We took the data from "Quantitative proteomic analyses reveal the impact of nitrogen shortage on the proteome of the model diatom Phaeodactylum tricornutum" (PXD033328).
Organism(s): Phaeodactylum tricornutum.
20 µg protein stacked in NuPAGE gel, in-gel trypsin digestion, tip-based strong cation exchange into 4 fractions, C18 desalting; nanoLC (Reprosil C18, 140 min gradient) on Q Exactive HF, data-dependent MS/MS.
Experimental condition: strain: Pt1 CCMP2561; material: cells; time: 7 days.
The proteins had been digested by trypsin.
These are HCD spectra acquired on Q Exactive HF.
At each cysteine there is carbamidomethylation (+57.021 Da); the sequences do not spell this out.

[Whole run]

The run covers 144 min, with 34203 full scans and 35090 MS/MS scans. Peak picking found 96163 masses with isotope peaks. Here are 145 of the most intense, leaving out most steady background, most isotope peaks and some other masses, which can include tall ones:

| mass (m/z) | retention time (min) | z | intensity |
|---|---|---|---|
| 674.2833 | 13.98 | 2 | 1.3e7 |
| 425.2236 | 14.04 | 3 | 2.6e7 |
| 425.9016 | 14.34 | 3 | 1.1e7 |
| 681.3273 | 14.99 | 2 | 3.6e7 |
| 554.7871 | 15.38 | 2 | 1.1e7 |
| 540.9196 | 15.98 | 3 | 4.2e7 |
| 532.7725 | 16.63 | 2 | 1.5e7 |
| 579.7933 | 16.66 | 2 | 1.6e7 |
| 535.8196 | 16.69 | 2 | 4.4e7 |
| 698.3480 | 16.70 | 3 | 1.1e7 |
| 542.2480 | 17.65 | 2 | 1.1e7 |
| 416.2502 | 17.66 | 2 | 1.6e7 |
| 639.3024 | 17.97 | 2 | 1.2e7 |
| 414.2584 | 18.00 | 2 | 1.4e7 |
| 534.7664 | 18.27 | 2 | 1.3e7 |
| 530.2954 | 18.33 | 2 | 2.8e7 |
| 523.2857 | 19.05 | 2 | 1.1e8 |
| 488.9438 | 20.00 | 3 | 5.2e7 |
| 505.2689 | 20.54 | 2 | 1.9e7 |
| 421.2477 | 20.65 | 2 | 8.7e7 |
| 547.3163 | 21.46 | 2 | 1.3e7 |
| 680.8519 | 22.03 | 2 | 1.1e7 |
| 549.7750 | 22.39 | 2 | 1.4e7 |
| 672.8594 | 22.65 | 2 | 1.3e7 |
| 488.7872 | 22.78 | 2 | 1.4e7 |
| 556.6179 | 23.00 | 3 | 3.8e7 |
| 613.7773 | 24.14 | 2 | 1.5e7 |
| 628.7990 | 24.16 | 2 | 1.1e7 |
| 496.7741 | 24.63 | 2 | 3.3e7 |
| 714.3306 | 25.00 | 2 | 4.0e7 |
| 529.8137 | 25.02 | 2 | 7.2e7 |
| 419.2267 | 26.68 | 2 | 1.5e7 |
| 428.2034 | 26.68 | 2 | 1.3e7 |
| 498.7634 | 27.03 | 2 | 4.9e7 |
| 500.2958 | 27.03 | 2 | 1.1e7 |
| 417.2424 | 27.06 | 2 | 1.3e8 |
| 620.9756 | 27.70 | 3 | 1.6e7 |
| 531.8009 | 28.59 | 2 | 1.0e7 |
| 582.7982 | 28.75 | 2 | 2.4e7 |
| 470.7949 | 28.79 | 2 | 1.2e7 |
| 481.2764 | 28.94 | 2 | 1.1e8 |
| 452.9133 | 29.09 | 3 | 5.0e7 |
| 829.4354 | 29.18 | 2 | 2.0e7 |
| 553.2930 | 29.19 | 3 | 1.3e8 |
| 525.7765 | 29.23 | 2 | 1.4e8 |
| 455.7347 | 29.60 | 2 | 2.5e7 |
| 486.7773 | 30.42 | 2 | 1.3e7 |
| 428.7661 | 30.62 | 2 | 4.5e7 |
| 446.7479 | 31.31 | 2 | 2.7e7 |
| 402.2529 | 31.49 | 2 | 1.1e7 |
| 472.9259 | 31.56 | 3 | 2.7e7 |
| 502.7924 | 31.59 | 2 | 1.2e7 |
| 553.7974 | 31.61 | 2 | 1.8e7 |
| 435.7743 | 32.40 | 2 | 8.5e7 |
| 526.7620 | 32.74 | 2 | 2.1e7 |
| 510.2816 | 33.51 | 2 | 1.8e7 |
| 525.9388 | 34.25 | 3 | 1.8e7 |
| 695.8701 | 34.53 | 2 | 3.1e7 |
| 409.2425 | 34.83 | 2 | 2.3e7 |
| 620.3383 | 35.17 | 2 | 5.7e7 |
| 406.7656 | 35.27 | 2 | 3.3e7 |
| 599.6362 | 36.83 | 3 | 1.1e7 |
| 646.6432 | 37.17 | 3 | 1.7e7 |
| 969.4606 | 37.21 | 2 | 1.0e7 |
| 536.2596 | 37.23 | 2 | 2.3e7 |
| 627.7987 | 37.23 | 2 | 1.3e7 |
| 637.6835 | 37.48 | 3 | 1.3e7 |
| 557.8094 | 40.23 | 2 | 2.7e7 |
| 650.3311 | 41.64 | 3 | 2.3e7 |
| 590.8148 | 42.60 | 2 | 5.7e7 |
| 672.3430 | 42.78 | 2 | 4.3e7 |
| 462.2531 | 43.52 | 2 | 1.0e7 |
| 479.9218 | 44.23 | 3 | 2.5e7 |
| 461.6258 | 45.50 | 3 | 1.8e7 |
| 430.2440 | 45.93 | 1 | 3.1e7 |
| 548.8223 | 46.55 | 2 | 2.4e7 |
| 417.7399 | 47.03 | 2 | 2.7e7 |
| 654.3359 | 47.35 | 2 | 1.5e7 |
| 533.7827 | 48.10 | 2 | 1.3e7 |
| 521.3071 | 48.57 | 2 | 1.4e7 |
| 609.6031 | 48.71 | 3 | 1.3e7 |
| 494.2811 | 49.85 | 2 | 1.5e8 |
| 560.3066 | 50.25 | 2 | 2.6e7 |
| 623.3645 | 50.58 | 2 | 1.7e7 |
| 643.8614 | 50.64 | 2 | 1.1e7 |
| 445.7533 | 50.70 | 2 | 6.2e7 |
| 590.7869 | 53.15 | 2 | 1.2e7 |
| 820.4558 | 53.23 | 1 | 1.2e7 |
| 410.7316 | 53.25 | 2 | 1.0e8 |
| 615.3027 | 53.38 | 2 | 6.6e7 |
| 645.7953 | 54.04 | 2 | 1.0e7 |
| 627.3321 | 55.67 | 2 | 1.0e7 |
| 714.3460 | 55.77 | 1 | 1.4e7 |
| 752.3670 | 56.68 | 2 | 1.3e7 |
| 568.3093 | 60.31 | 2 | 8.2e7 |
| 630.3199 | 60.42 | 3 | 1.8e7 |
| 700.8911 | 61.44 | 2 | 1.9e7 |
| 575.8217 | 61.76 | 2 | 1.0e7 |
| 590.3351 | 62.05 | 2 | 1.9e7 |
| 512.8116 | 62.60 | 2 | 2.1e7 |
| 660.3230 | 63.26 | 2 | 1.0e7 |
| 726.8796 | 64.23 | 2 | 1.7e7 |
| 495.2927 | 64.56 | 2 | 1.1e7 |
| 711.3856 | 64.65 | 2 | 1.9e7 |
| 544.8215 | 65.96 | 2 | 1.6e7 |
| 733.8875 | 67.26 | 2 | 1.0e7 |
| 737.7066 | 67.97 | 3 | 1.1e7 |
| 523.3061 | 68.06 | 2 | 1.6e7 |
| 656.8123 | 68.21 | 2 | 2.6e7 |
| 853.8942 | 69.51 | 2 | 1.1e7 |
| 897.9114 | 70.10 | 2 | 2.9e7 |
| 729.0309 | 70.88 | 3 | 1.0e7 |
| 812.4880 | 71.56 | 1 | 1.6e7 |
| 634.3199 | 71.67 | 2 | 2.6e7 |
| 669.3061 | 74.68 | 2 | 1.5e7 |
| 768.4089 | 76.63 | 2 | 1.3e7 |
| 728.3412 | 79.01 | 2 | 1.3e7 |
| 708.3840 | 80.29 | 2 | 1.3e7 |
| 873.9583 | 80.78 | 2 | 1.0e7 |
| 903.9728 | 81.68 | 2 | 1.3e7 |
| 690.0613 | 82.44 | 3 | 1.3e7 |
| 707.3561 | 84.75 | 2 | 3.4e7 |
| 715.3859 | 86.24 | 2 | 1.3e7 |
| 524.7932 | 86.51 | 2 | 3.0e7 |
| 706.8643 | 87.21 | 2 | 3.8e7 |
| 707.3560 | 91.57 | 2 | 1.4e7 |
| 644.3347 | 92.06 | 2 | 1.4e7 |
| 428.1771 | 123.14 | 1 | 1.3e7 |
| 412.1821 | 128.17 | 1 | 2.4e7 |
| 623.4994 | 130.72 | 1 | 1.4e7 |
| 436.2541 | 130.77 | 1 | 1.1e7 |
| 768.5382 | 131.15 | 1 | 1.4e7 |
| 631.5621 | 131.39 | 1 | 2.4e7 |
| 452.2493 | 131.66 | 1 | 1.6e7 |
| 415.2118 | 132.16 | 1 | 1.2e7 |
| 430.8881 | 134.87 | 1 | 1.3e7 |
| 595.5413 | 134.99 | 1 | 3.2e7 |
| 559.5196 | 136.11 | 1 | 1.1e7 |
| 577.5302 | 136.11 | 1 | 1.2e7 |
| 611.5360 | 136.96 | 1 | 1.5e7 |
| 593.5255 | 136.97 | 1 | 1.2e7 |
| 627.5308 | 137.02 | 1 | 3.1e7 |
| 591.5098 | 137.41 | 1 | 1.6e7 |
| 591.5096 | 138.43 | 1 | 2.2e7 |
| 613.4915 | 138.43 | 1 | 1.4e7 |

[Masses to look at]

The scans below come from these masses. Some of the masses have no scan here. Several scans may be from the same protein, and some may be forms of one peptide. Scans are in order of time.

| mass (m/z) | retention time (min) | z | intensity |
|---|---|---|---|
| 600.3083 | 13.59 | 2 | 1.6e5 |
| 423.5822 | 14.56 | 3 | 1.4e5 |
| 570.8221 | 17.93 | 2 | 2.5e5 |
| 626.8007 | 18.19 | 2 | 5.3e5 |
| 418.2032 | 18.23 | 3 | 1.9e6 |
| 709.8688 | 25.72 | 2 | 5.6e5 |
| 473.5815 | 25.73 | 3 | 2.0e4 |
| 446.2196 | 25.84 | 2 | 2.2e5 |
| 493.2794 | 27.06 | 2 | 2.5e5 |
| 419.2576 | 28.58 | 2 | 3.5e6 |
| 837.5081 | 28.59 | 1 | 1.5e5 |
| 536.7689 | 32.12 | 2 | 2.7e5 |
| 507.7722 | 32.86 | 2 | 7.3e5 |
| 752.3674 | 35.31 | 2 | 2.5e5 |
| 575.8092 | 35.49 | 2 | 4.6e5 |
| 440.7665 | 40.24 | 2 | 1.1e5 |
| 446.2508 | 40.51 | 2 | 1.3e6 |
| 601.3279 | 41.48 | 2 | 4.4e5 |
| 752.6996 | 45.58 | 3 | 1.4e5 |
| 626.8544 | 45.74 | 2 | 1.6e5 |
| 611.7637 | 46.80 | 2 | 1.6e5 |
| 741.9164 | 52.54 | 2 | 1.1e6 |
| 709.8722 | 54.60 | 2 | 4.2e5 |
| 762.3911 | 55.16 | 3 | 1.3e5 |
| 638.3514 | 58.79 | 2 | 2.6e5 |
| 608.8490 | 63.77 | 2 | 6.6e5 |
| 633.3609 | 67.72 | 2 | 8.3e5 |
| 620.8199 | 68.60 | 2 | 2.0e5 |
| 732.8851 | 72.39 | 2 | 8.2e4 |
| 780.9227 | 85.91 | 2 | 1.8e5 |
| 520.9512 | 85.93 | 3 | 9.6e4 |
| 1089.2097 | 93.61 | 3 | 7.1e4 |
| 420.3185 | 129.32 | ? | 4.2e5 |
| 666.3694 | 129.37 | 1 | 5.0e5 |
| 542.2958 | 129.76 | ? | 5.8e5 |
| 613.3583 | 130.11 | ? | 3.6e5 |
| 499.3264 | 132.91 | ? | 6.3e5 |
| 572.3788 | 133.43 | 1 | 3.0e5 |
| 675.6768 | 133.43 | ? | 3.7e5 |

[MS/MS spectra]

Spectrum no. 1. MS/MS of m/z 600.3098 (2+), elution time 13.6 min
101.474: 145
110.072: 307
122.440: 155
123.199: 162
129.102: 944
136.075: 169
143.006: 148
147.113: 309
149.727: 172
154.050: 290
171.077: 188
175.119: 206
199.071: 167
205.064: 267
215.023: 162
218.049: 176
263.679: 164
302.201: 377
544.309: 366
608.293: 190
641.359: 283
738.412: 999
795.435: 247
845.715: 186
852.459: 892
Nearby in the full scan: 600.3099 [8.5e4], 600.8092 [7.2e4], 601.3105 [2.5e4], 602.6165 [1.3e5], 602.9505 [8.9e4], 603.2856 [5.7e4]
Ions assigned: 129.102 -> y1-H2O; 147.113 -> y1; 205.064 -> int(M[Oxidation]G); 544.309 -> y6; 641.359 -> y7; 738.412 -> y8; 795.435 -> y9; 852.459 -> y10
Proposed peptide: ISM[Oxidation]GGPPPTAAGK
Probability correct: 0.99
Lower-ranked matches: none close
From: AP2/ERF domain-containing protein (PTTT1_LOCUS32174, A0A8J9T730)

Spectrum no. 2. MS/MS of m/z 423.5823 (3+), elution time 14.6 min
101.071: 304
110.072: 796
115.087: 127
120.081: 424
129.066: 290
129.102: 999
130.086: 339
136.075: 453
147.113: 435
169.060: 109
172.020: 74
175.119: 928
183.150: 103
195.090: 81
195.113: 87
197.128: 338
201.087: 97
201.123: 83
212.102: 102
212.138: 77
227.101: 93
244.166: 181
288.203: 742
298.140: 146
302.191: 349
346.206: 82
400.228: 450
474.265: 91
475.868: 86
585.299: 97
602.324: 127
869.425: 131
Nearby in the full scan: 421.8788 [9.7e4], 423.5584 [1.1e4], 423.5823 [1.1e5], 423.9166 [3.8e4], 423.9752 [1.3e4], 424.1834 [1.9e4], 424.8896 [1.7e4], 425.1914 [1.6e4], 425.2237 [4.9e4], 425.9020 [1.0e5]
Ions assigned: 101.071 -> imm. Q; 129.102 -> b2²⁺; 175.119 -> y1; 288.203 -> y2; 298.140 -> int(PEA); 474.265 -> y4; 585.299 -> y5-NH3; 602.324 -> y5
Proposed peptide: KKPEALQADIR
Probability correct: 0.99
Lower-ranked matches: none close
From: Metacaspase III c (MCA-IIIc, B7G6D3)

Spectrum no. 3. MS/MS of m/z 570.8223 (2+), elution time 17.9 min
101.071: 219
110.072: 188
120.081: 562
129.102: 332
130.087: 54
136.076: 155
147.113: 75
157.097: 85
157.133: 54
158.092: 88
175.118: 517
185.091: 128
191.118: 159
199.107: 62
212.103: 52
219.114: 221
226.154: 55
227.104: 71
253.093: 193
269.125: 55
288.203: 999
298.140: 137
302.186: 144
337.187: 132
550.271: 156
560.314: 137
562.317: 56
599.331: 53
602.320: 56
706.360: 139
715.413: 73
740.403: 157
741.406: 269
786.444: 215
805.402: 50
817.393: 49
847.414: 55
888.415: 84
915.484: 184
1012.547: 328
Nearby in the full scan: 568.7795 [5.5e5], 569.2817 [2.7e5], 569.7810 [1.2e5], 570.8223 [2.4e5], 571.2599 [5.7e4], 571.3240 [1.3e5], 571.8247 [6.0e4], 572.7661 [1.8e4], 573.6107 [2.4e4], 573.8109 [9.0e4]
Against scan 2, this peptide measures about 128.10 Da lighter. Recurring here: that scan's y1, y2 and y5.
Ions assigned: 101.071 -> imm. Q; 158.092 -> y1-NH3; 175.118 -> y1; 226.154 -> b2; 288.203 -> y2; 298.140 -> int(PEA); 337.187 -> b3-H2O; 562.317 -> precursor-NH3²⁺; 602.320 -> y5; 715.413 -> y6; 786.444 -> y7; 915.484 -> y8; 1012.547 -> y9
Proposed peptide: KPEALQADIR
Probability correct: 0.99
Lower-ranked matches: none close
From: Metacaspase III c (MCA-IIIc, B7G6D3)

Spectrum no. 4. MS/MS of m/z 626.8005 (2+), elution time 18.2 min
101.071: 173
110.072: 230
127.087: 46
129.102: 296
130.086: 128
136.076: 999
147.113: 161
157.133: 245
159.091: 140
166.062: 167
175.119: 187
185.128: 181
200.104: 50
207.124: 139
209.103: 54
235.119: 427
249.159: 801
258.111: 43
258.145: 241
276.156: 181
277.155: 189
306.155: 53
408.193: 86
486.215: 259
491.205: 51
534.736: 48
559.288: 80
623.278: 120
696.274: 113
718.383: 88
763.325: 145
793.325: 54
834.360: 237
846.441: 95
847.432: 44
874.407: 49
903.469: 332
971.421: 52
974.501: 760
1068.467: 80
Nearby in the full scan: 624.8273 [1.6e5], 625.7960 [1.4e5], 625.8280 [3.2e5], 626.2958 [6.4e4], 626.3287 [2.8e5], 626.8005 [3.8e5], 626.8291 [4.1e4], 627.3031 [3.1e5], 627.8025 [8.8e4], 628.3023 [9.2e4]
Ions assigned: 110.072 -> imm. H; 129.102 -> y1-H2O; 130.086 -> y1-NH3; 147.113 -> y1; 157.133 -> a2; 159.091 -> imm. W; 185.128 -> b2; 258.145 -> y2-H2O; 276.156 -> y2; 306.155 -> int(APH); 486.215 -> y8²⁺; 534.736 -> y9²⁺; 763.325 -> y6; 834.360 -> y7; 971.421 -> y8; 1068.467 -> y9
Proposed peptide: LAPHAGEWDEK
Probability correct: 0.99
Lower-ranked matches: none close
From: Short-chain specific acyl-CoA dehydrogenase, mitochondrial (ACD1, B5Y5R5)

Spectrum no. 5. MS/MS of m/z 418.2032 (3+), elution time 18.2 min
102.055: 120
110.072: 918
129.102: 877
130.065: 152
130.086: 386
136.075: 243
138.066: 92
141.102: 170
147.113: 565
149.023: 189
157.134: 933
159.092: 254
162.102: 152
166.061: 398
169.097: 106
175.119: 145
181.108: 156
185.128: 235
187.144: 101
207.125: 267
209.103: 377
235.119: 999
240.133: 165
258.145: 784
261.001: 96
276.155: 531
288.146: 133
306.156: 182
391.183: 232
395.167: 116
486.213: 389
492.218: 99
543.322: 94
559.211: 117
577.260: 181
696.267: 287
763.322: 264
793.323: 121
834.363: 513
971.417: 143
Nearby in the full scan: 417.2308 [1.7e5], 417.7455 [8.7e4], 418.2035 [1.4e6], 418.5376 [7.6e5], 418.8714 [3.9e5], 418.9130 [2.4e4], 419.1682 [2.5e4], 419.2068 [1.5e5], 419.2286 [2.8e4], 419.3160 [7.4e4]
Same neutral mass as scan 4, at another charge and at about the same time. The peaks in common include that scan's b2, y1, y2, y6, y7, y8 and y8²⁺.
Ions assigned: 102.055 -> imm. E; 110.072 -> imm. H; 129.102 -> y1-H2O; 130.086 -> y1-NH3; 141.102 -> int(AP-CO); 147.113 -> y1; 157.134 -> a2; 159.092 -> imm. W; 169.097 -> int(AP); 181.108 -> int(HA-CO); 185.128 -> b2; 207.125 -> int(PH-CO); 209.103 -> int(HA); 235.119 -> int(PH); 258.145 -> y2-H2O; 276.155 -> y2; 306.156 -> int(APH); 391.183 -> y3; 395.167 -> int(HAGE); 486.213 -> y8²⁺; 492.218 -> int(PHAGE); 577.260 -> y4; 763.322 -> y6; 834.363 -> y7; 971.417 -> y8
Proposed peptide: LAPHAGEWDEK
Probability correct: 0.99
Lower-ranked matches: none close
From: Short-chain specific acyl-CoA dehydrogenase, mitochondrial (ACD1, B5Y5R5)

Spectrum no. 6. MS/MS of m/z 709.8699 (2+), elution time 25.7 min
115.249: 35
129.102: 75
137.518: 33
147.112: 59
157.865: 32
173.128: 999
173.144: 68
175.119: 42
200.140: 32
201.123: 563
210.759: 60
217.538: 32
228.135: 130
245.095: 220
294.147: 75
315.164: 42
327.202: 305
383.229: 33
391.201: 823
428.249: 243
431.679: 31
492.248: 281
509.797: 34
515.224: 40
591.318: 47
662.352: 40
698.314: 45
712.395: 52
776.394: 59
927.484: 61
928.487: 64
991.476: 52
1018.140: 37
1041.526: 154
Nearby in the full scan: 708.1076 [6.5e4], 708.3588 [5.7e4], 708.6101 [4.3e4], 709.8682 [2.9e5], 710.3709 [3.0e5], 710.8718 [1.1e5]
Ions assigned: 129.102 -> y1-H2O; 147.112 -> y1; 173.128 -> a2; 200.140 -> int(IN-CO); 201.123 -> b2; 228.135 -> int(IN); 245.095 -> int(PM[Oxidation]); 294.147 -> y2; 315.164 -> int(INS); 327.202 -> y3-CH4SO; 391.201 -> y3; 428.249 -> b4; 492.248 -> y4; 591.318 -> y5; 662.352 -> y6; 712.395 -> y7-CH4SO; 776.394 -> y7; 927.484 -> b9; 928.487 -> b9+i; 991.476 -> y9; 1041.526 -> y10-CH4SO
Proposed peptide: SLINSQNAVTPM[Oxidation]K
Probability correct: 0.99
Lower-ranked matches: none close
From: Xaa-Pro aminopeptidase (PHATRDRAFT_11174, B7FVG8)

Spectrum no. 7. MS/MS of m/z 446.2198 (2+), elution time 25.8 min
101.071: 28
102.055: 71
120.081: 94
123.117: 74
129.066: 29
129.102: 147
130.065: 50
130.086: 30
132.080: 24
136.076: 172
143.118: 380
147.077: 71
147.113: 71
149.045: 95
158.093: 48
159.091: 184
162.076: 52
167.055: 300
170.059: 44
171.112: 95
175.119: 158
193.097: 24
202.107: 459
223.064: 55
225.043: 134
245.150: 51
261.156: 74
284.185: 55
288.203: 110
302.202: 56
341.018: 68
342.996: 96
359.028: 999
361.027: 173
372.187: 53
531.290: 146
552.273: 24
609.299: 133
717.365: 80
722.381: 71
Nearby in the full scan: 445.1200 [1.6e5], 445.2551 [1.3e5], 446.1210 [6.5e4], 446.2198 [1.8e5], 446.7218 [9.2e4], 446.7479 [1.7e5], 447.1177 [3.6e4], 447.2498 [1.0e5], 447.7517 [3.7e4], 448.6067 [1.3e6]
Ions assigned: 102.055 -> imm. E; 147.077 -> a2; 158.093 -> y1-NH3; 159.091 -> imm. W; 175.119 -> y1; 288.203 -> y2; 531.290 -> y4; 717.365 -> y5
Proposed peptide: SSWNEIR
Probability correct: 0.70
Lower-ranked matches: none close
From: Glutathione S-transferase (PTTT1_LOCUS6685, A0A8J9X3F9), if the peptide is right

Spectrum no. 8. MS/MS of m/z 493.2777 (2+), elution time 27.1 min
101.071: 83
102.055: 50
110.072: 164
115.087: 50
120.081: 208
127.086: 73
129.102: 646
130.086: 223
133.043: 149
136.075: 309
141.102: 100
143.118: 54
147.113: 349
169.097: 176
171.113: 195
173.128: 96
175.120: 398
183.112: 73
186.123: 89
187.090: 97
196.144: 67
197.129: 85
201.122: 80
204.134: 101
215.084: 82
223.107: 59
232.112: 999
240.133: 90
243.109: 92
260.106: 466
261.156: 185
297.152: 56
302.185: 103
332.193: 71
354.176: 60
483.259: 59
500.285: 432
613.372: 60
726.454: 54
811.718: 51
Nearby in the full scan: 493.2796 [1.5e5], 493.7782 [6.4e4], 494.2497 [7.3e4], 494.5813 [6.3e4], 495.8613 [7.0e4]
Ions assigned: 129.102 -> y1-H2O; 130.086 -> y1-NH3; 133.043 -> a1; 141.102 -> int(PA-CO); 147.113 -> y1; 169.097 -> int(PA); 232.112 -> a2; 240.133 -> int(PAA); 260.106 -> b2; 261.156 -> y2; 332.193 -> y3; 354.176 -> int(PAAN); 483.259 -> y5-NH3; 500.285 -> y5; 613.372 -> y6; 726.454 -> y7
Proposed peptide: CVILPAANK
Probability correct: 0.99
Lower-ranked matches: none close
From: Lon protease homolog, mitochondrial (PHATRDRAFT_18202, B7FSL4)

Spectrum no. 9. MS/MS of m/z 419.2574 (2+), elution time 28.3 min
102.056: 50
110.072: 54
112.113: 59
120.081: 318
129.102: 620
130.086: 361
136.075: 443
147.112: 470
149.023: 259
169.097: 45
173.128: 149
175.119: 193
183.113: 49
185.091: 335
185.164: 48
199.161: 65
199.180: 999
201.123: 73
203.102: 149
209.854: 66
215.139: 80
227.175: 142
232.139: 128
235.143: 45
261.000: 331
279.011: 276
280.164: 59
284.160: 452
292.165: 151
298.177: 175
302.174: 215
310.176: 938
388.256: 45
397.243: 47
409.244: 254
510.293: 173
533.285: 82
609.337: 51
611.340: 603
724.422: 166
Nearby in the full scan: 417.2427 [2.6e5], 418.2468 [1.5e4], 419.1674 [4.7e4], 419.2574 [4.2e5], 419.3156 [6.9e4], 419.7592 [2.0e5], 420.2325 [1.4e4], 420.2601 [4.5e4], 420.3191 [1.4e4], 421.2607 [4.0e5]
Ions assigned: 129.102 -> y1-H2O; 130.086 -> y1-NH3; 136.075 -> imm. Y; 147.112 -> y1; 173.128 -> int(TV-CO); 183.113 -> int(TV-H2O); 185.091 -> int(TT-H2O); 199.180 -> a2; 201.123 -> int(TV); 203.102 -> int(TT); 215.139 -> int(LT); 227.175 -> b2; 292.165 -> y2-H2O; 310.176 -> y2; 409.244 -> y3; 510.293 -> y4; 611.340 -> y5; 724.422 -> y6
Proposed peptide: LLTTVYK
Probability correct: 0.99
Lower-ranked matches: none close
From: Fructose-bisphosphate aldolase (FbaC5, B7GE67)

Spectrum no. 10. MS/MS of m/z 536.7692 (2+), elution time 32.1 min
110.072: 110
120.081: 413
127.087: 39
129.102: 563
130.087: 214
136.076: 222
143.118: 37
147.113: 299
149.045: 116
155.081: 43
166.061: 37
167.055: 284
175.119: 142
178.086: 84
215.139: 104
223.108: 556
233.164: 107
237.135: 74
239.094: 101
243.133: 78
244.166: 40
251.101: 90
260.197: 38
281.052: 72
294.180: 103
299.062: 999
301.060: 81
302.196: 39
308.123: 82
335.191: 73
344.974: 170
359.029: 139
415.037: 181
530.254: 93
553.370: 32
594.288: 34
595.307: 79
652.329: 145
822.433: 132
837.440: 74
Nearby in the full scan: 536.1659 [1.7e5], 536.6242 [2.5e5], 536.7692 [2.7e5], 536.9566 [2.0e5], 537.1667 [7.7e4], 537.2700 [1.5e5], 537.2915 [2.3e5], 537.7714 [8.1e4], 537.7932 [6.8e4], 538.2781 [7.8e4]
Ions assigned: 129.102 -> y1-H2O; 130.087 -> y1-NH3; 136.076 -> imm. Y; 147.113 -> y1; 223.108 -> a2; 251.101 -> b2; 308.123 -> b3; 335.191 -> y3; 595.307 -> y5; 652.329 -> y6; 822.433 -> y8
Proposed peptide: SYGLGPYSTK
Probability correct: 0.99
Lower-ranked matches: none close
From: AAA+ ATPase domain-containing protein (PHATR_28219, B5Y3S3)

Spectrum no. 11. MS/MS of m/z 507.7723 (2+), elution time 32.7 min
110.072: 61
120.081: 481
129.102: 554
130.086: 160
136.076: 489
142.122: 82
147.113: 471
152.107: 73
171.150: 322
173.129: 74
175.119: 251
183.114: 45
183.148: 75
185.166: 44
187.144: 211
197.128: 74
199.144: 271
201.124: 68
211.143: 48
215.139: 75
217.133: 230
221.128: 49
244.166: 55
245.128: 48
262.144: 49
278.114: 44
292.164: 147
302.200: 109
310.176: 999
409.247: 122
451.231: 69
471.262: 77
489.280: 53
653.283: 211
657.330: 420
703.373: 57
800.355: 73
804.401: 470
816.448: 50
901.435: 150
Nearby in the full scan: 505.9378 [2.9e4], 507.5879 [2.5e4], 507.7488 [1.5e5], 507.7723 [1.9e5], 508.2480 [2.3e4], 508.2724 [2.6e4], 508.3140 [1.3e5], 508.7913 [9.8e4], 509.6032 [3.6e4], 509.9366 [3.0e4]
Ions assigned: 120.081 -> imm. F; 175.119 -> y1; 183.148 -> a2; 211.143 -> b2; 451.231 -> y8²⁺; 471.262 -> y4; 657.330 -> y6; 804.401 -> y7; 901.435 -> y8
Proposed peptide: LPFGEQAPR
Probability correct: 0.99
Lower-ranked matches: none close
From: Lon protease homolog, mitochondrial (PHATRDRAFT_18202, B7FSL4)

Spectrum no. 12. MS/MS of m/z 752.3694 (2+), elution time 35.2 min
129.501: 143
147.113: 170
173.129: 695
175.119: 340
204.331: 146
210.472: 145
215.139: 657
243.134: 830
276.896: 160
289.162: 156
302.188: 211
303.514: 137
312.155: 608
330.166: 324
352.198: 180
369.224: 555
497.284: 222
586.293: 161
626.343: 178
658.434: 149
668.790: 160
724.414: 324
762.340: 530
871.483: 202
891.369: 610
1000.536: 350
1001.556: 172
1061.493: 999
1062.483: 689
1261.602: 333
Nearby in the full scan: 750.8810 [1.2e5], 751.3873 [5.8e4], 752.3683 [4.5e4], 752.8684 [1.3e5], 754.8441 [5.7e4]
Ions assigned: 175.119 -> y1; 215.139 -> a2; 243.134 -> b2; 289.162 -> y2; 312.155 -> b3-H2O; 330.166 -> b3; 762.340 -> y6; 1061.493 -> y9; 1261.602 -> y11
Proposed peptide: LESIGLENTEENR
Probability correct: 0.99
Lower-ranked matches: none close
From: Fructose-bisphosphate aldolase (FbaC5, B7GE67)

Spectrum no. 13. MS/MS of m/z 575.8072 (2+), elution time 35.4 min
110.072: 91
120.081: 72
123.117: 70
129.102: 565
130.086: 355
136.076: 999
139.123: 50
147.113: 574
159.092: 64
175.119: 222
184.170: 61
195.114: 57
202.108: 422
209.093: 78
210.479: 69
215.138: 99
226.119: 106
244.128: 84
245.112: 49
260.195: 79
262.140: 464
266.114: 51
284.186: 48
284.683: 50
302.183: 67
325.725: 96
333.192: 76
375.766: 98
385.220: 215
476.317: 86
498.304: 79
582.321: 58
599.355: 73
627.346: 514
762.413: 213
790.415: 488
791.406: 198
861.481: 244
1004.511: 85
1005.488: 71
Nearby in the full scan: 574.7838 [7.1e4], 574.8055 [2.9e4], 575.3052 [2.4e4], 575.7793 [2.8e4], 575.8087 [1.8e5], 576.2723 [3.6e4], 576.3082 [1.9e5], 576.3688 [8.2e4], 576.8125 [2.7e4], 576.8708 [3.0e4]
Ions assigned: 129.102 -> y1-H2O; 130.086 -> y1-NH3; 136.076 -> imm. Y; 147.113 -> y1; 244.128 -> y2-H2O; 245.112 -> y2-NH3; 262.140 -> y2; 385.220 -> b3; 498.304 -> b4; 599.355 -> a5; 627.346 -> b5; 762.413 -> a6; 790.415 -> b6; 1004.511 -> b8
Proposed peptide: RLDLEYVDK
Probability correct: 0.99
Lower-ranked matches: none close
From: Lon protease homolog, mitochondrial (PHATRDRAFT_18202, B7FSL4)

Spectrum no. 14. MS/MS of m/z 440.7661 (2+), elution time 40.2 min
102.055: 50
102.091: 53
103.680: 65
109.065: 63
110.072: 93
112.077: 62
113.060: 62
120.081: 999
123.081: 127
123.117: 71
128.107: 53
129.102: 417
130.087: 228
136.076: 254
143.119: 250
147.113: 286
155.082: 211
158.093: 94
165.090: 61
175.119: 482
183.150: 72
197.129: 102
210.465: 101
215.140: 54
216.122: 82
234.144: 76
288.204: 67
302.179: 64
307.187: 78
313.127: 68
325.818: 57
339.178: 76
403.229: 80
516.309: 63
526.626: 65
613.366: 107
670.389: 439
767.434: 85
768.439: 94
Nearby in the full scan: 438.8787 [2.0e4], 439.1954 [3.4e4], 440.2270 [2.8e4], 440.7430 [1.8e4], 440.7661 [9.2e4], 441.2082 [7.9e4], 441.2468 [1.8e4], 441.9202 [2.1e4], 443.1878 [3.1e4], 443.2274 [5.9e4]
Ions assigned: 158.093 -> y1-NH3; 175.119 -> y1; 183.150 -> a2; 307.187 -> y5²⁺; 403.229 -> y3; 516.309 -> y4; 613.366 -> y5; 670.389 -> y6; 767.434 -> y7
Proposed peptide: IPGPLLDR
Probability correct: 0.99
Lower-ranked matches: none close
From: Lon protease homolog, mitochondrial (PHATRDRAFT_18202, B7FSL4)

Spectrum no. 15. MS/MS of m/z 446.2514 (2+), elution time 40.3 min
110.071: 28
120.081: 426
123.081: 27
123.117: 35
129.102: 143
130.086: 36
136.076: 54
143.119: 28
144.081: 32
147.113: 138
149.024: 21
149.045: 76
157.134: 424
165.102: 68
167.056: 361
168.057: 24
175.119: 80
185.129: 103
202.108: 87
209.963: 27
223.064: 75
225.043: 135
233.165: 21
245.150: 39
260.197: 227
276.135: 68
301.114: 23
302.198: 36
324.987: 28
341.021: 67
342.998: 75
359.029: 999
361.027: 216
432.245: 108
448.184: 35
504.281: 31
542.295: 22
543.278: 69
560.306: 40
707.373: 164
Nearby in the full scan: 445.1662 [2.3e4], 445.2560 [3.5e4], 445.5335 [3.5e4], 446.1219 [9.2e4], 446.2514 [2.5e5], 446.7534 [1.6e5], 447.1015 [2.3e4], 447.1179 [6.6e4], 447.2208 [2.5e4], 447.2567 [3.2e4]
Ions assigned: 120.081 -> imm. F; 129.102 -> y1-H2O; 130.086 -> y1-NH3; 147.113 -> y1; 157.134 -> a2; 185.129 -> b2; 260.197 -> y2; 301.114 -> int(QGD); 432.245 -> y4; 448.184 -> int(FQGD); 542.295 -> y5-H2O; 543.278 -> y5-NH3; 560.306 -> y5; 707.373 -> y6
Proposed peptide: ALFQGDLK
Probability correct: 0.99
Lower-ranked matches: none close
From: Uncharacterized protein (PHATRDRAFT_48094, B7G5Z2)

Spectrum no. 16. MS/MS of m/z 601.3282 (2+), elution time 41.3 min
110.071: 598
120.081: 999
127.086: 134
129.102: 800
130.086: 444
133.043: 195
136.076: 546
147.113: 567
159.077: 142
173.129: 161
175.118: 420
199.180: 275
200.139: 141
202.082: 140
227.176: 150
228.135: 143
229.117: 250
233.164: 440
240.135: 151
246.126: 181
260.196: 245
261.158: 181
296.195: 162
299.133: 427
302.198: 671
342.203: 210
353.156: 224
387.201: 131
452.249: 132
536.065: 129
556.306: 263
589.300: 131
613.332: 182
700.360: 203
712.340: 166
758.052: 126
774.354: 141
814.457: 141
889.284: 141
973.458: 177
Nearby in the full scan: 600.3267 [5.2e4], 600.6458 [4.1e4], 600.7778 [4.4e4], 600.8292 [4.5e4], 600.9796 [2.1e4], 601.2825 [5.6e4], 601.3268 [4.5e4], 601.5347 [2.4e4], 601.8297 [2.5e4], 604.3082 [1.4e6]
Ions assigned: 129.102 -> y1-H2O; 130.086 -> y1-NH3; 133.043 -> imm. C(cam); 147.113 -> y1; 199.180 -> a2; 227.176 -> b2; 387.201 -> b3; 556.306 -> y6; 613.332 -> y7; 700.360 -> y8; 973.458 -> y10
Proposed peptide: ILCLSGPPGTGK selected as M+2
Probability correct: 0.99
Lower-ranked matches: none close
From: Lon protease homolog, mitochondrial (PHATRDRAFT_18202, B7FSL4)

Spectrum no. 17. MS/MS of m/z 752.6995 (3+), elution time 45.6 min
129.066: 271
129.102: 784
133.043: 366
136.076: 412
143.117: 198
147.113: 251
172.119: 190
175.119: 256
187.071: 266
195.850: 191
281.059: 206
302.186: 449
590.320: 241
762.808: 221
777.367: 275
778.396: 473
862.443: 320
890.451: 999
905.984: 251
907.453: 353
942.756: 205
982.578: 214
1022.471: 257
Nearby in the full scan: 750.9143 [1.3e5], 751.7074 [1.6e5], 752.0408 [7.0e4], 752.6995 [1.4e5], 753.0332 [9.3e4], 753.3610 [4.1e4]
Ions assigned: 133.043 -> imm. C(cam); 136.076 -> imm. Y; 175.119 -> y1; 590.320 -> y6; 777.367 -> b7; 778.396 -> y8; 890.451 -> b8; 907.453 -> y9; 1022.471 -> y10
Proposed peptide: M[Oxidation]VRPGYGLLACDESTGTVGTR
Probability correct: 0.90
Lower-ranked matches: none close
From: Fructose-bisphosphate aldolase (FbaC5, B7GE67)

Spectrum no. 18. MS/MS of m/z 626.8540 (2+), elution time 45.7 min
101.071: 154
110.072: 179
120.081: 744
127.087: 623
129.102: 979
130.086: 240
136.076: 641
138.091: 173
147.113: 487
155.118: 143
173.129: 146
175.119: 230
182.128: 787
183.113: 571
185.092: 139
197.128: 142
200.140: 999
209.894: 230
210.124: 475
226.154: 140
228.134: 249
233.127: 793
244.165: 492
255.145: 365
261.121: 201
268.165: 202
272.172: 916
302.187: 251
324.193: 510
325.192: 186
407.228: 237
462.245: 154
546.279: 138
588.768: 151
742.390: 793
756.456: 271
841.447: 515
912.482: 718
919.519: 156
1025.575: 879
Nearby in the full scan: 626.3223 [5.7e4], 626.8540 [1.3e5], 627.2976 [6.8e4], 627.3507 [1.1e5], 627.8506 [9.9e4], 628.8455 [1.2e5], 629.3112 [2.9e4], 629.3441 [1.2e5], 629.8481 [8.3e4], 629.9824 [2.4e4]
Ions assigned: 101.071 -> a1; 175.119 -> y1; 200.140 -> a2; 210.124 -> b2-H2O; 228.134 -> b2; 255.145 -> y2-NH3; 272.172 -> y2; 324.193 -> b3-NH3; 742.390 -> y6; 841.447 -> y7; 912.482 -> y8; 1025.575 -> y9
Proposed peptide: QVLAVLNNEPR
Probability correct: 0.99
Lower-ranked matches: none close
From: Uncharacterized protein (PHATRDRAFT_46625, B7G1X2)

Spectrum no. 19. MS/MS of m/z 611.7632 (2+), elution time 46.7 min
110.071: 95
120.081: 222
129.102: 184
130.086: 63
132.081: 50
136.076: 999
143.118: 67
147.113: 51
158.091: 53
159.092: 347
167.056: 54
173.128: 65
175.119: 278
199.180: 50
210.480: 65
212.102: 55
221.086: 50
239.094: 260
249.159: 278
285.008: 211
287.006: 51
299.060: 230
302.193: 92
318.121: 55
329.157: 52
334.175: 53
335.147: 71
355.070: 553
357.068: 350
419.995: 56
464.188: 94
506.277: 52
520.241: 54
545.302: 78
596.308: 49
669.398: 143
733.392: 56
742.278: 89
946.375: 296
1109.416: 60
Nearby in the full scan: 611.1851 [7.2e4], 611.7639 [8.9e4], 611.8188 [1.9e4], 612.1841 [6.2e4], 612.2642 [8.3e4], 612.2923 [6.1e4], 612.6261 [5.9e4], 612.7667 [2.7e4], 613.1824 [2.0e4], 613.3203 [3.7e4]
Ions assigned: 120.081 -> imm. F; 136.076 -> imm. Y; 158.091 -> y1-NH3; 175.119 -> y1; 249.159 -> a2; 318.121 -> y2-NH3; 334.175 -> b3; 335.147 -> y2; 464.188 -> y3; 742.278 -> y5; 946.375 -> y7; 1109.416 -> y8
Proposed peptide: IYGFYDECR
Probability correct: 0.99
Lower-ranked matches: none close
From: Serine/threonine-protein phosphatase (PHATRDRAFT_18899, B7FTU7)

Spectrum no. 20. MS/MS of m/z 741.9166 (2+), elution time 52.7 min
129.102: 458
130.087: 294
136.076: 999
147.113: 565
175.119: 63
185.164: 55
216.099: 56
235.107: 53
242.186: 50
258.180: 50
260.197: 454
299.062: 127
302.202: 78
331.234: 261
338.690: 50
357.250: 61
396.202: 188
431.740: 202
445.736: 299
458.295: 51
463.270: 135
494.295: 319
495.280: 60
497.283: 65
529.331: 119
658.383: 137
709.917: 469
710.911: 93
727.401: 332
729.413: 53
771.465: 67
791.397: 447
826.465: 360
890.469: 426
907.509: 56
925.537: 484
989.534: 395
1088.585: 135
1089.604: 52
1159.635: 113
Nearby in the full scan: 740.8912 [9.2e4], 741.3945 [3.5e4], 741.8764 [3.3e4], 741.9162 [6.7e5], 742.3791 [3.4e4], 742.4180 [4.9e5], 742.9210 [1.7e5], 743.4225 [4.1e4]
Ions assigned: none made
Proposed peptide: unassigned

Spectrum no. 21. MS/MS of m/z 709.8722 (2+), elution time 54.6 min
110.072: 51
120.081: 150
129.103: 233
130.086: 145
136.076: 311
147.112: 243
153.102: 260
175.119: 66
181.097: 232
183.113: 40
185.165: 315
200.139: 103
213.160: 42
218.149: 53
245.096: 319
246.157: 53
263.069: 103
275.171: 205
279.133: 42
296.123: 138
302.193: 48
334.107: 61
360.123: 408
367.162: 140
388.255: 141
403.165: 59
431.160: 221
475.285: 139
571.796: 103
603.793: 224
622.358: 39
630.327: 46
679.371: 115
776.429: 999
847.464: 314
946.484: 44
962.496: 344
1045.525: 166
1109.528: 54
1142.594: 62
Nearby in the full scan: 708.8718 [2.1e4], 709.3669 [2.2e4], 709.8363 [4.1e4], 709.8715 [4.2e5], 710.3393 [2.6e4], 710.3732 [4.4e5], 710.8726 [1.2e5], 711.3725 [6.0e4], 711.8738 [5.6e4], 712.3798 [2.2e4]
Ions assigned: 120.081 -> imm. F; 129.103 -> y1-H2O; 130.086 -> y1-NH3; 147.112 -> y1; 185.165 -> a2; 200.139 -> y2-H2O; 213.160 -> b2; 218.149 -> y2; 245.096 -> int(PM[Oxidation]); 263.069 -> int(M[Oxidation]D); 275.171 -> y3; 334.107 -> int(M[Oxidation]DA); 360.123 -> int(PM[Oxidation]D); 388.255 -> y4; 431.160 -> int(PM[Oxidation]DA); 475.285 -> y5; 571.796 -> y12-CH4SO²⁺; 603.793 -> y12²⁺; 622.358 -> y6; 679.371 -> y7; 776.429 -> y8; 847.464 -> y9; 962.496 -> y10; 1045.525 -> y11-CH4SO; 1109.528 -> y11
Proposed peptide: IVPM[Oxidation]DAPGFSLGAK
Probability correct: 0.99
Lower-ranked matches: none close
From: Short-chain specific acyl-CoA dehydrogenase, mitochondrial (ACD1, B5Y5R5)

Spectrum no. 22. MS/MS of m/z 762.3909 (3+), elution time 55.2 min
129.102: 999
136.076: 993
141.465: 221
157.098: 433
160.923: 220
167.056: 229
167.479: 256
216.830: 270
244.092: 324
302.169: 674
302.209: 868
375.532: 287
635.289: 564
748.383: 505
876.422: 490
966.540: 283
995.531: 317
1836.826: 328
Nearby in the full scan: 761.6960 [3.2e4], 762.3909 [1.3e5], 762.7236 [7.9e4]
Ions assigned: 635.289 -> y5; 748.383 -> y6; 876.422 -> y7
Proposed peptide: KPGTPVDISVQDATQLCTQAR
Probability correct: 0.60
Lower-ranked matches: none close
From: Serine/threonine-protein phosphatase (PHATRDRAFT_18899, B7FTU7), if the peptide is right

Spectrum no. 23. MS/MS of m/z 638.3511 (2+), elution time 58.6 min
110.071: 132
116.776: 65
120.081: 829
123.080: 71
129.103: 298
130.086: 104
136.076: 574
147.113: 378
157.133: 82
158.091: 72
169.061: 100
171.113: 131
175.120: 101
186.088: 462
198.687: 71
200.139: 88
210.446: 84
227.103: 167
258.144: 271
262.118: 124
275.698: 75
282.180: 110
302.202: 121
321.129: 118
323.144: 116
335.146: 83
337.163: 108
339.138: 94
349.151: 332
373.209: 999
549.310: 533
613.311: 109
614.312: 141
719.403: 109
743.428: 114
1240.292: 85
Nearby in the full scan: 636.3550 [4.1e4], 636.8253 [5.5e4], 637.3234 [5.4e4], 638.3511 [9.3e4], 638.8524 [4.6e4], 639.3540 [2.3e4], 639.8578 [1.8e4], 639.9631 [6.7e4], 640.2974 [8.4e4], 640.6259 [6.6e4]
Ions assigned: 129.103 -> y1-H2O; 130.086 -> y1-NH3; 136.076 -> imm. Y; 147.113 -> y1; 158.091 -> a2; 169.061 -> b2-NH3; 171.113 -> int(AV); 186.088 -> b2; 227.103 -> int(PE); 258.144 -> y2-H2O; 349.151 -> b3; 373.209 -> y3; 743.428 -> y7
Proposed peptide: ANYALSAVIPEK
Probability correct: 0.90
Lower-ranked matches: none close
From: Xaa-Pro aminopeptidase (PHATRDRAFT_11174, B7FVG8)

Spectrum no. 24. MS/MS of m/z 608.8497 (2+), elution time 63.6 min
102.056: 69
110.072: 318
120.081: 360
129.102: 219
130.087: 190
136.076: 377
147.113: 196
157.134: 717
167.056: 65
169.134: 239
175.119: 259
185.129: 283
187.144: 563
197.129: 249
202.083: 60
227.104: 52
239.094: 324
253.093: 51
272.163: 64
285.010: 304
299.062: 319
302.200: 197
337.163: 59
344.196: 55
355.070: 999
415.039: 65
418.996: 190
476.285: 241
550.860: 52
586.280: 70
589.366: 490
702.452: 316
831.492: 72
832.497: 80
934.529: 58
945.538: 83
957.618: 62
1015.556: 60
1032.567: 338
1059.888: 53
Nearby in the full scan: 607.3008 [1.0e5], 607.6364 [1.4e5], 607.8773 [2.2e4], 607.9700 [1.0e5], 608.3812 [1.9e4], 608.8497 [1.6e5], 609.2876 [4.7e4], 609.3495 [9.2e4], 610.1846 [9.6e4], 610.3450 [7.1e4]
Ions assigned: 102.056 -> imm. E; 157.134 -> a2; 175.119 -> y1; 185.129 -> b2; 272.163 -> b3; 476.285 -> y4; 589.366 -> y5; 702.452 -> y6; 831.492 -> y7; 945.538 -> y8; 1015.556 -> y9-NH3; 1032.567 -> y9
Proposed peptide: ALSNEIISTIR
Probability correct: 0.99
Lower-ranked matches: none close
From: Lon protease homolog, mitochondrial (PHATRDRAFT_18202, B7FSL4)

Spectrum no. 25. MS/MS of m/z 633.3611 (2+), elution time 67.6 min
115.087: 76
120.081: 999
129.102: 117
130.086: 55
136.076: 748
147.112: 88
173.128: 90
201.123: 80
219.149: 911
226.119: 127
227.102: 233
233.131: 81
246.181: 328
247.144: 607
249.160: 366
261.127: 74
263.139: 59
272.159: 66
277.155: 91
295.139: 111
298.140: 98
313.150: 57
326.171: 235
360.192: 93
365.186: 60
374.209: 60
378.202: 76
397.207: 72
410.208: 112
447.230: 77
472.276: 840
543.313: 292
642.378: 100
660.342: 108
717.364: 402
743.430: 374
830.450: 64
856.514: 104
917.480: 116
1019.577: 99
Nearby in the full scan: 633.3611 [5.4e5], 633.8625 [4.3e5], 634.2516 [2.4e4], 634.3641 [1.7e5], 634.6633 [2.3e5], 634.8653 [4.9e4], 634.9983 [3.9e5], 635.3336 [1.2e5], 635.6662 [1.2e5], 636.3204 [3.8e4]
Ions assigned: 120.081 -> imm. F; 129.102 -> y1-H2O; 130.086 -> y1-NH3; 136.076 -> imm. Y; 147.112 -> y1; 173.128 -> int(TV-CO); 201.123 -> int(TV); 219.149 -> a2; 227.102 -> int(PE); 246.181 -> y2; 247.144 -> b2; 249.160 -> int(YI-CO); 263.139 -> int(VY); 272.159 -> y5²⁺; 277.155 -> int(YI); 298.140 -> int(APE); 326.171 -> int(PEV); 360.192 -> int(YIT-H2O); 378.202 -> int(YIT); 397.207 -> int(VAPE); 410.208 -> b3; 472.276 -> y4; 543.313 -> y5; 642.378 -> y6; 743.430 -> y7; 856.514 -> y8; 1019.577 -> y9
Proposed peptide: FVYITVAPEVK
Probability correct: 0.99
Lower-ranked matches: none close
From: NAD(P)-binding domain-containing protein (PTTT1_LOCUS37925, A0A8J9X9U8)

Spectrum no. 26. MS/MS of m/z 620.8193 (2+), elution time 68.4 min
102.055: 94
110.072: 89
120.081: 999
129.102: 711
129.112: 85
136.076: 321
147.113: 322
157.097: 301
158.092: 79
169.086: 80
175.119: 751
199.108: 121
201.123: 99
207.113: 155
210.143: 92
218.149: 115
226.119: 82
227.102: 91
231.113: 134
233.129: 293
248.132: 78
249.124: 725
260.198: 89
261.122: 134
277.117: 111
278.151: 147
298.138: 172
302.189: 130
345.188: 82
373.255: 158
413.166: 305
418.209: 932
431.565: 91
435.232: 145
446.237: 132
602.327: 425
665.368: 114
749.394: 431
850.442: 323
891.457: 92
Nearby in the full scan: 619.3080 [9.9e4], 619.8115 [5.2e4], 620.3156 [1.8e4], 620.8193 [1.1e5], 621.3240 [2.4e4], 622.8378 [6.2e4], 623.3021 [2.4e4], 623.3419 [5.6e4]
Ions assigned: 120.081 -> imm. F; 129.102 -> a2; 129.112 -> imm. R; 157.097 -> b2; 158.092 -> y1-NH3; 175.119 -> y1; 226.119 -> b3-H2O; 231.113 -> int(FT-H2O); 249.124 -> int(FT); 373.255 -> y3; 602.327 -> y6; 749.394 -> y7; 850.442 -> y8
Proposed peptide: GVSFTFGGDVVR
Probability correct: 0.99
Lower-ranked matches: none close
From: Serine/threonine-protein phosphatase (PHATRDRAFT_18899, B7FTU7)

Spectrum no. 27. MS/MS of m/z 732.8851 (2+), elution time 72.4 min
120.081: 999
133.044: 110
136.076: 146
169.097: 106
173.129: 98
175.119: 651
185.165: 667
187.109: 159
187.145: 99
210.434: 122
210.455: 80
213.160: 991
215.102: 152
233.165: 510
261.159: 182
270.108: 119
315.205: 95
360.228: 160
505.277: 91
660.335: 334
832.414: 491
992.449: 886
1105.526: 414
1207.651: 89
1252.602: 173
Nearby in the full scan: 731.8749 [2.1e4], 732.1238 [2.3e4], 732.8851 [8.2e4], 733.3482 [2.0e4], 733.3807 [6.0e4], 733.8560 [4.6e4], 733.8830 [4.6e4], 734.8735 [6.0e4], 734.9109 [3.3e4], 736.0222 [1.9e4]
Ions assigned: 120.081 -> imm. F; 133.044 -> imm. C(cam); 175.119 -> y1; 185.165 -> a2; 213.160 -> b2; 233.165 -> int(LF-CO); 261.159 -> int(LF); 360.228 -> b3; 660.335 -> y5; 832.414 -> y7; 992.449 -> y8; 1105.526 -> y9; 1252.602 -> y10
Proposed peptide: VLFICTANELER
Probability correct: 0.90
Lower-ranked matches: none close
From: Lon protease homolog, mitochondrial (PHATRDRAFT_18202, B7FSL4)

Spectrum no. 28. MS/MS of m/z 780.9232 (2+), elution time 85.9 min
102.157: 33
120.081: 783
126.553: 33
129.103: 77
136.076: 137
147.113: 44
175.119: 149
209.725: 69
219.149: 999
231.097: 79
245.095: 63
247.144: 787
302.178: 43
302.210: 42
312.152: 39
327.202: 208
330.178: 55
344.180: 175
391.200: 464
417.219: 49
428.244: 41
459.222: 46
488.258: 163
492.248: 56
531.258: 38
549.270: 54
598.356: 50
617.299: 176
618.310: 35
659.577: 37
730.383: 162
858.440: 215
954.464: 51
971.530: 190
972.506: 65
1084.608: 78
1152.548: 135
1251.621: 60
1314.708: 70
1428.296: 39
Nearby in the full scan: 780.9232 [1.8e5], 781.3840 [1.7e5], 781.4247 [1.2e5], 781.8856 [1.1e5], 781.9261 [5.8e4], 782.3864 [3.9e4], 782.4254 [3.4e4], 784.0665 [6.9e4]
Ions assigned: 120.081 -> imm. F; 175.119 -> y1; 219.149 -> a2; 231.097 -> int(TE); 247.144 -> b2; 330.178 -> b3-H2O; 344.180 -> int(TEL); 417.219 -> y4; 459.222 -> b4-H2O; 488.258 -> y5; 617.299 -> y6; 730.383 -> y7; 858.440 -> y8; 971.530 -> y9; 1084.608 -> y10; 1314.708 -> y12
Proposed peptide: FVTELLQLEAGANR
Probability correct: 0.99
Lower-ranked matches: none close
From: Uncharacterized protein (PHATRDRAFT_48094, B7G5Z2)

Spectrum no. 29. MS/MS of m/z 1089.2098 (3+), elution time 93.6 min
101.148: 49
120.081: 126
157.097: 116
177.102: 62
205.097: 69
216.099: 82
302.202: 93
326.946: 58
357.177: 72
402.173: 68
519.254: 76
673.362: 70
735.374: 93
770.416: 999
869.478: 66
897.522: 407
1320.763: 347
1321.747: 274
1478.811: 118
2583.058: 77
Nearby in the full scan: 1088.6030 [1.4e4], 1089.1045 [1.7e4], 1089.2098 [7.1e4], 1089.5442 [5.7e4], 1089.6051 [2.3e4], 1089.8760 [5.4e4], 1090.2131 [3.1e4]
Ions assigned: 120.081 -> imm. F; 177.102 -> a2; 205.097 -> b2; 216.099 -> int(SQ); 402.173 -> b4-H2O; 519.254 -> b5; 673.362 -> y7; 770.416 -> y8; 869.478 -> y9
Proposed peptide: GFSQVPQLTASHPIDVNDDFDLVPPAATGTR
Probability correct: 0.60
Lower-ranked matches: none close
From: Metacaspase III c (MCA-IIIc, B7G6D3), if the peptide is right

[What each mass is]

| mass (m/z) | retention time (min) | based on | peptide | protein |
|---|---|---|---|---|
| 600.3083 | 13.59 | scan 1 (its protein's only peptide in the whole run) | ISM[Oxidation]GGPPPTAAGK | AP2/ERF domain-containing protein (A0A8J9T730) (rests on one peptide) |
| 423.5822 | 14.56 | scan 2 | KKPEALQADIR | MCA-IIIc |
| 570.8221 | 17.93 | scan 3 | KPEALQADIR | MCA-IIIc |
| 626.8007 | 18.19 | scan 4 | LAPHAGEWDEK | ACD1 |
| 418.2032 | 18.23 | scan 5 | LAPHAGEWDEK | ACD1 |
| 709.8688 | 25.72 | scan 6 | SLINSQNAVTPM[Oxidation]K | Xaa-Pro aminopeptidase (B7FVG8) |
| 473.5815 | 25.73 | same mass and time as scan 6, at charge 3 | SLINSQNAVTPM[Oxidation]K | Xaa-Pro aminopeptidase (B7FVG8) |
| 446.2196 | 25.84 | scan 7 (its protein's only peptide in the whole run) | SSWNEIR (uncertain) | Glutathione S-transferase (A0A8J9X3F9), if the peptide is right (rests on one peptide) |
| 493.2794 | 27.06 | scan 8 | CVILPAANK | PHATRDRAFT_18202 |
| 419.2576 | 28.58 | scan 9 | LLTTVYK | FbaC5 |
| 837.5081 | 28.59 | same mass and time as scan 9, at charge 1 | LLTTVYK | FbaC5 |
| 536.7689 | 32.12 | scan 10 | SYGLGPYSTK | AAA+ ATPase domain-containing protein (B5Y3S3) |
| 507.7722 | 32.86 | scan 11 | LPFGEQAPR | PHATRDRAFT_18202 |
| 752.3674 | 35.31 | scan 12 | LESIGLENTEENR | FbaC5 |
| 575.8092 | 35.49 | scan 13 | RLDLEYVDK | PHATRDRAFT_18202 |
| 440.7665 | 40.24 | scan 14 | IPGPLLDR | PHATRDRAFT_18202 |
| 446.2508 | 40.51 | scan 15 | ALFQGDLK | Uncharacterized protein (B7G5Z2) |
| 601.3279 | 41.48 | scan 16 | ILCLSGPPGTGK selected as M+2 | PHATRDRAFT_18202 |
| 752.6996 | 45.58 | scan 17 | M[Oxidation]VRPGYGLLACDESTGTVGTR | FbaC5 |
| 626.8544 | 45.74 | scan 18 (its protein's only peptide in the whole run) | QVLAVLNNEPR | Uncharacterized protein (B7G1X2) (rests on one peptide) |
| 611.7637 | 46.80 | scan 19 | IYGFYDECR | Serine/threonine-protein phosphatase (B7FTU7) |
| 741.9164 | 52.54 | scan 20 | unlabelled | - |
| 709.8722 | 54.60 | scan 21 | IVPM[Oxidation]DAPGFSLGAK | ACD1 |
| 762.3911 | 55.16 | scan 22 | KPGTPVDISVQDATQLCTQAR (uncertain) | Serine/threonine-protein phosphatase (B7FTU7), if the peptide is right |
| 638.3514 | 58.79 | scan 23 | ANYALSAVIPEK | Xaa-Pro aminopeptidase (B7FVG8) |
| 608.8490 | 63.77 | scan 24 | ALSNEIISTIR | PHATRDRAFT_18202 |
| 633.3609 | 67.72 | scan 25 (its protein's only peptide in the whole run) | FVYITVAPEVK | NAD(P)-binding domain-containing protein (A0A8J9X9U8) (rests on one peptide) |
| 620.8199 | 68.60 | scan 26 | GVSFTFGGDVVR | Serine/threonine-protein phosphatase (B7FTU7) |
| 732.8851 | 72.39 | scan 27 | VLFICTANELER | PHATRDRAFT_18202 |
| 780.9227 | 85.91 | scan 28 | FVTELLQLEAGANR | Uncharacterized protein (B7G5Z2) |
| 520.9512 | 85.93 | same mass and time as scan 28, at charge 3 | FVTELLQLEAGANR | Uncharacterized protein (B7G5Z2) |
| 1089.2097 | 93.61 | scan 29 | GFSQVPQLTASHPIDVNDDFDLVPPAATGTR (uncertain) | MCA-IIIc, if the peptide is right |
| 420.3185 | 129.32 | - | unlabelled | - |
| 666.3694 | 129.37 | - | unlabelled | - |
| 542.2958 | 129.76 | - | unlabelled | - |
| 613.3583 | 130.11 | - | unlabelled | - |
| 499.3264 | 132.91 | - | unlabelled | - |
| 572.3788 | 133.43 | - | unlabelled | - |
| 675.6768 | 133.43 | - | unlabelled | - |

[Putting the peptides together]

- Scans 2 and 3: 2 peptides of Metacaspase III c (MCA-IIIc, B7G6D3). These scans cover residues 15-25 of its 337 residues. Scan 29 may belong here too.
- Scans 4, 5 and 21: 2 peptides of Short-chain specific acyl-CoA dehydrogenase, mitochondrial (ACD1, B5Y5R5). These scans cover residues 68-78 and 236-249 of its 436 residues.
- Scans 6 and 23: 2 peptides of Xaa-Pro aminopeptidase (PHATRDRAFT_11174, B7FVG8). These scans cover residues 290-314 of its 627 residues.
- Scans 8, 11, 13, 14, 16, 24 and 27: 7 peptides of Lon protease homolog, mitochondrial (PHATRDRAFT_18202, B7FSL4). These scans cover residues 56-64, 169-177, 203-213, 430-441, 545-564 and 838-846 of its 882 residues.
- Scans 9, 12 and 17: 3 peptides of Fructose-bisphosphate aldolase (FbaC5, B7GE67). These scans cover residues 60-93 and 248-254 of its 401 residues.
- Scans 15 and 28: 2 peptides of Uncharacterized protein (PHATRDRAFT_48094, B7G5Z2). These scans cover residues 281-294 and 431-438 of its 500 residues.
- Scans 19 and 26: 2 peptides of Serine/threonine-protein phosphatase (PHATRDRAFT_18899, B7FTU7). These scans cover residues 137-145 and 226-237 of its 327 residues. Scan 22 may belong here too.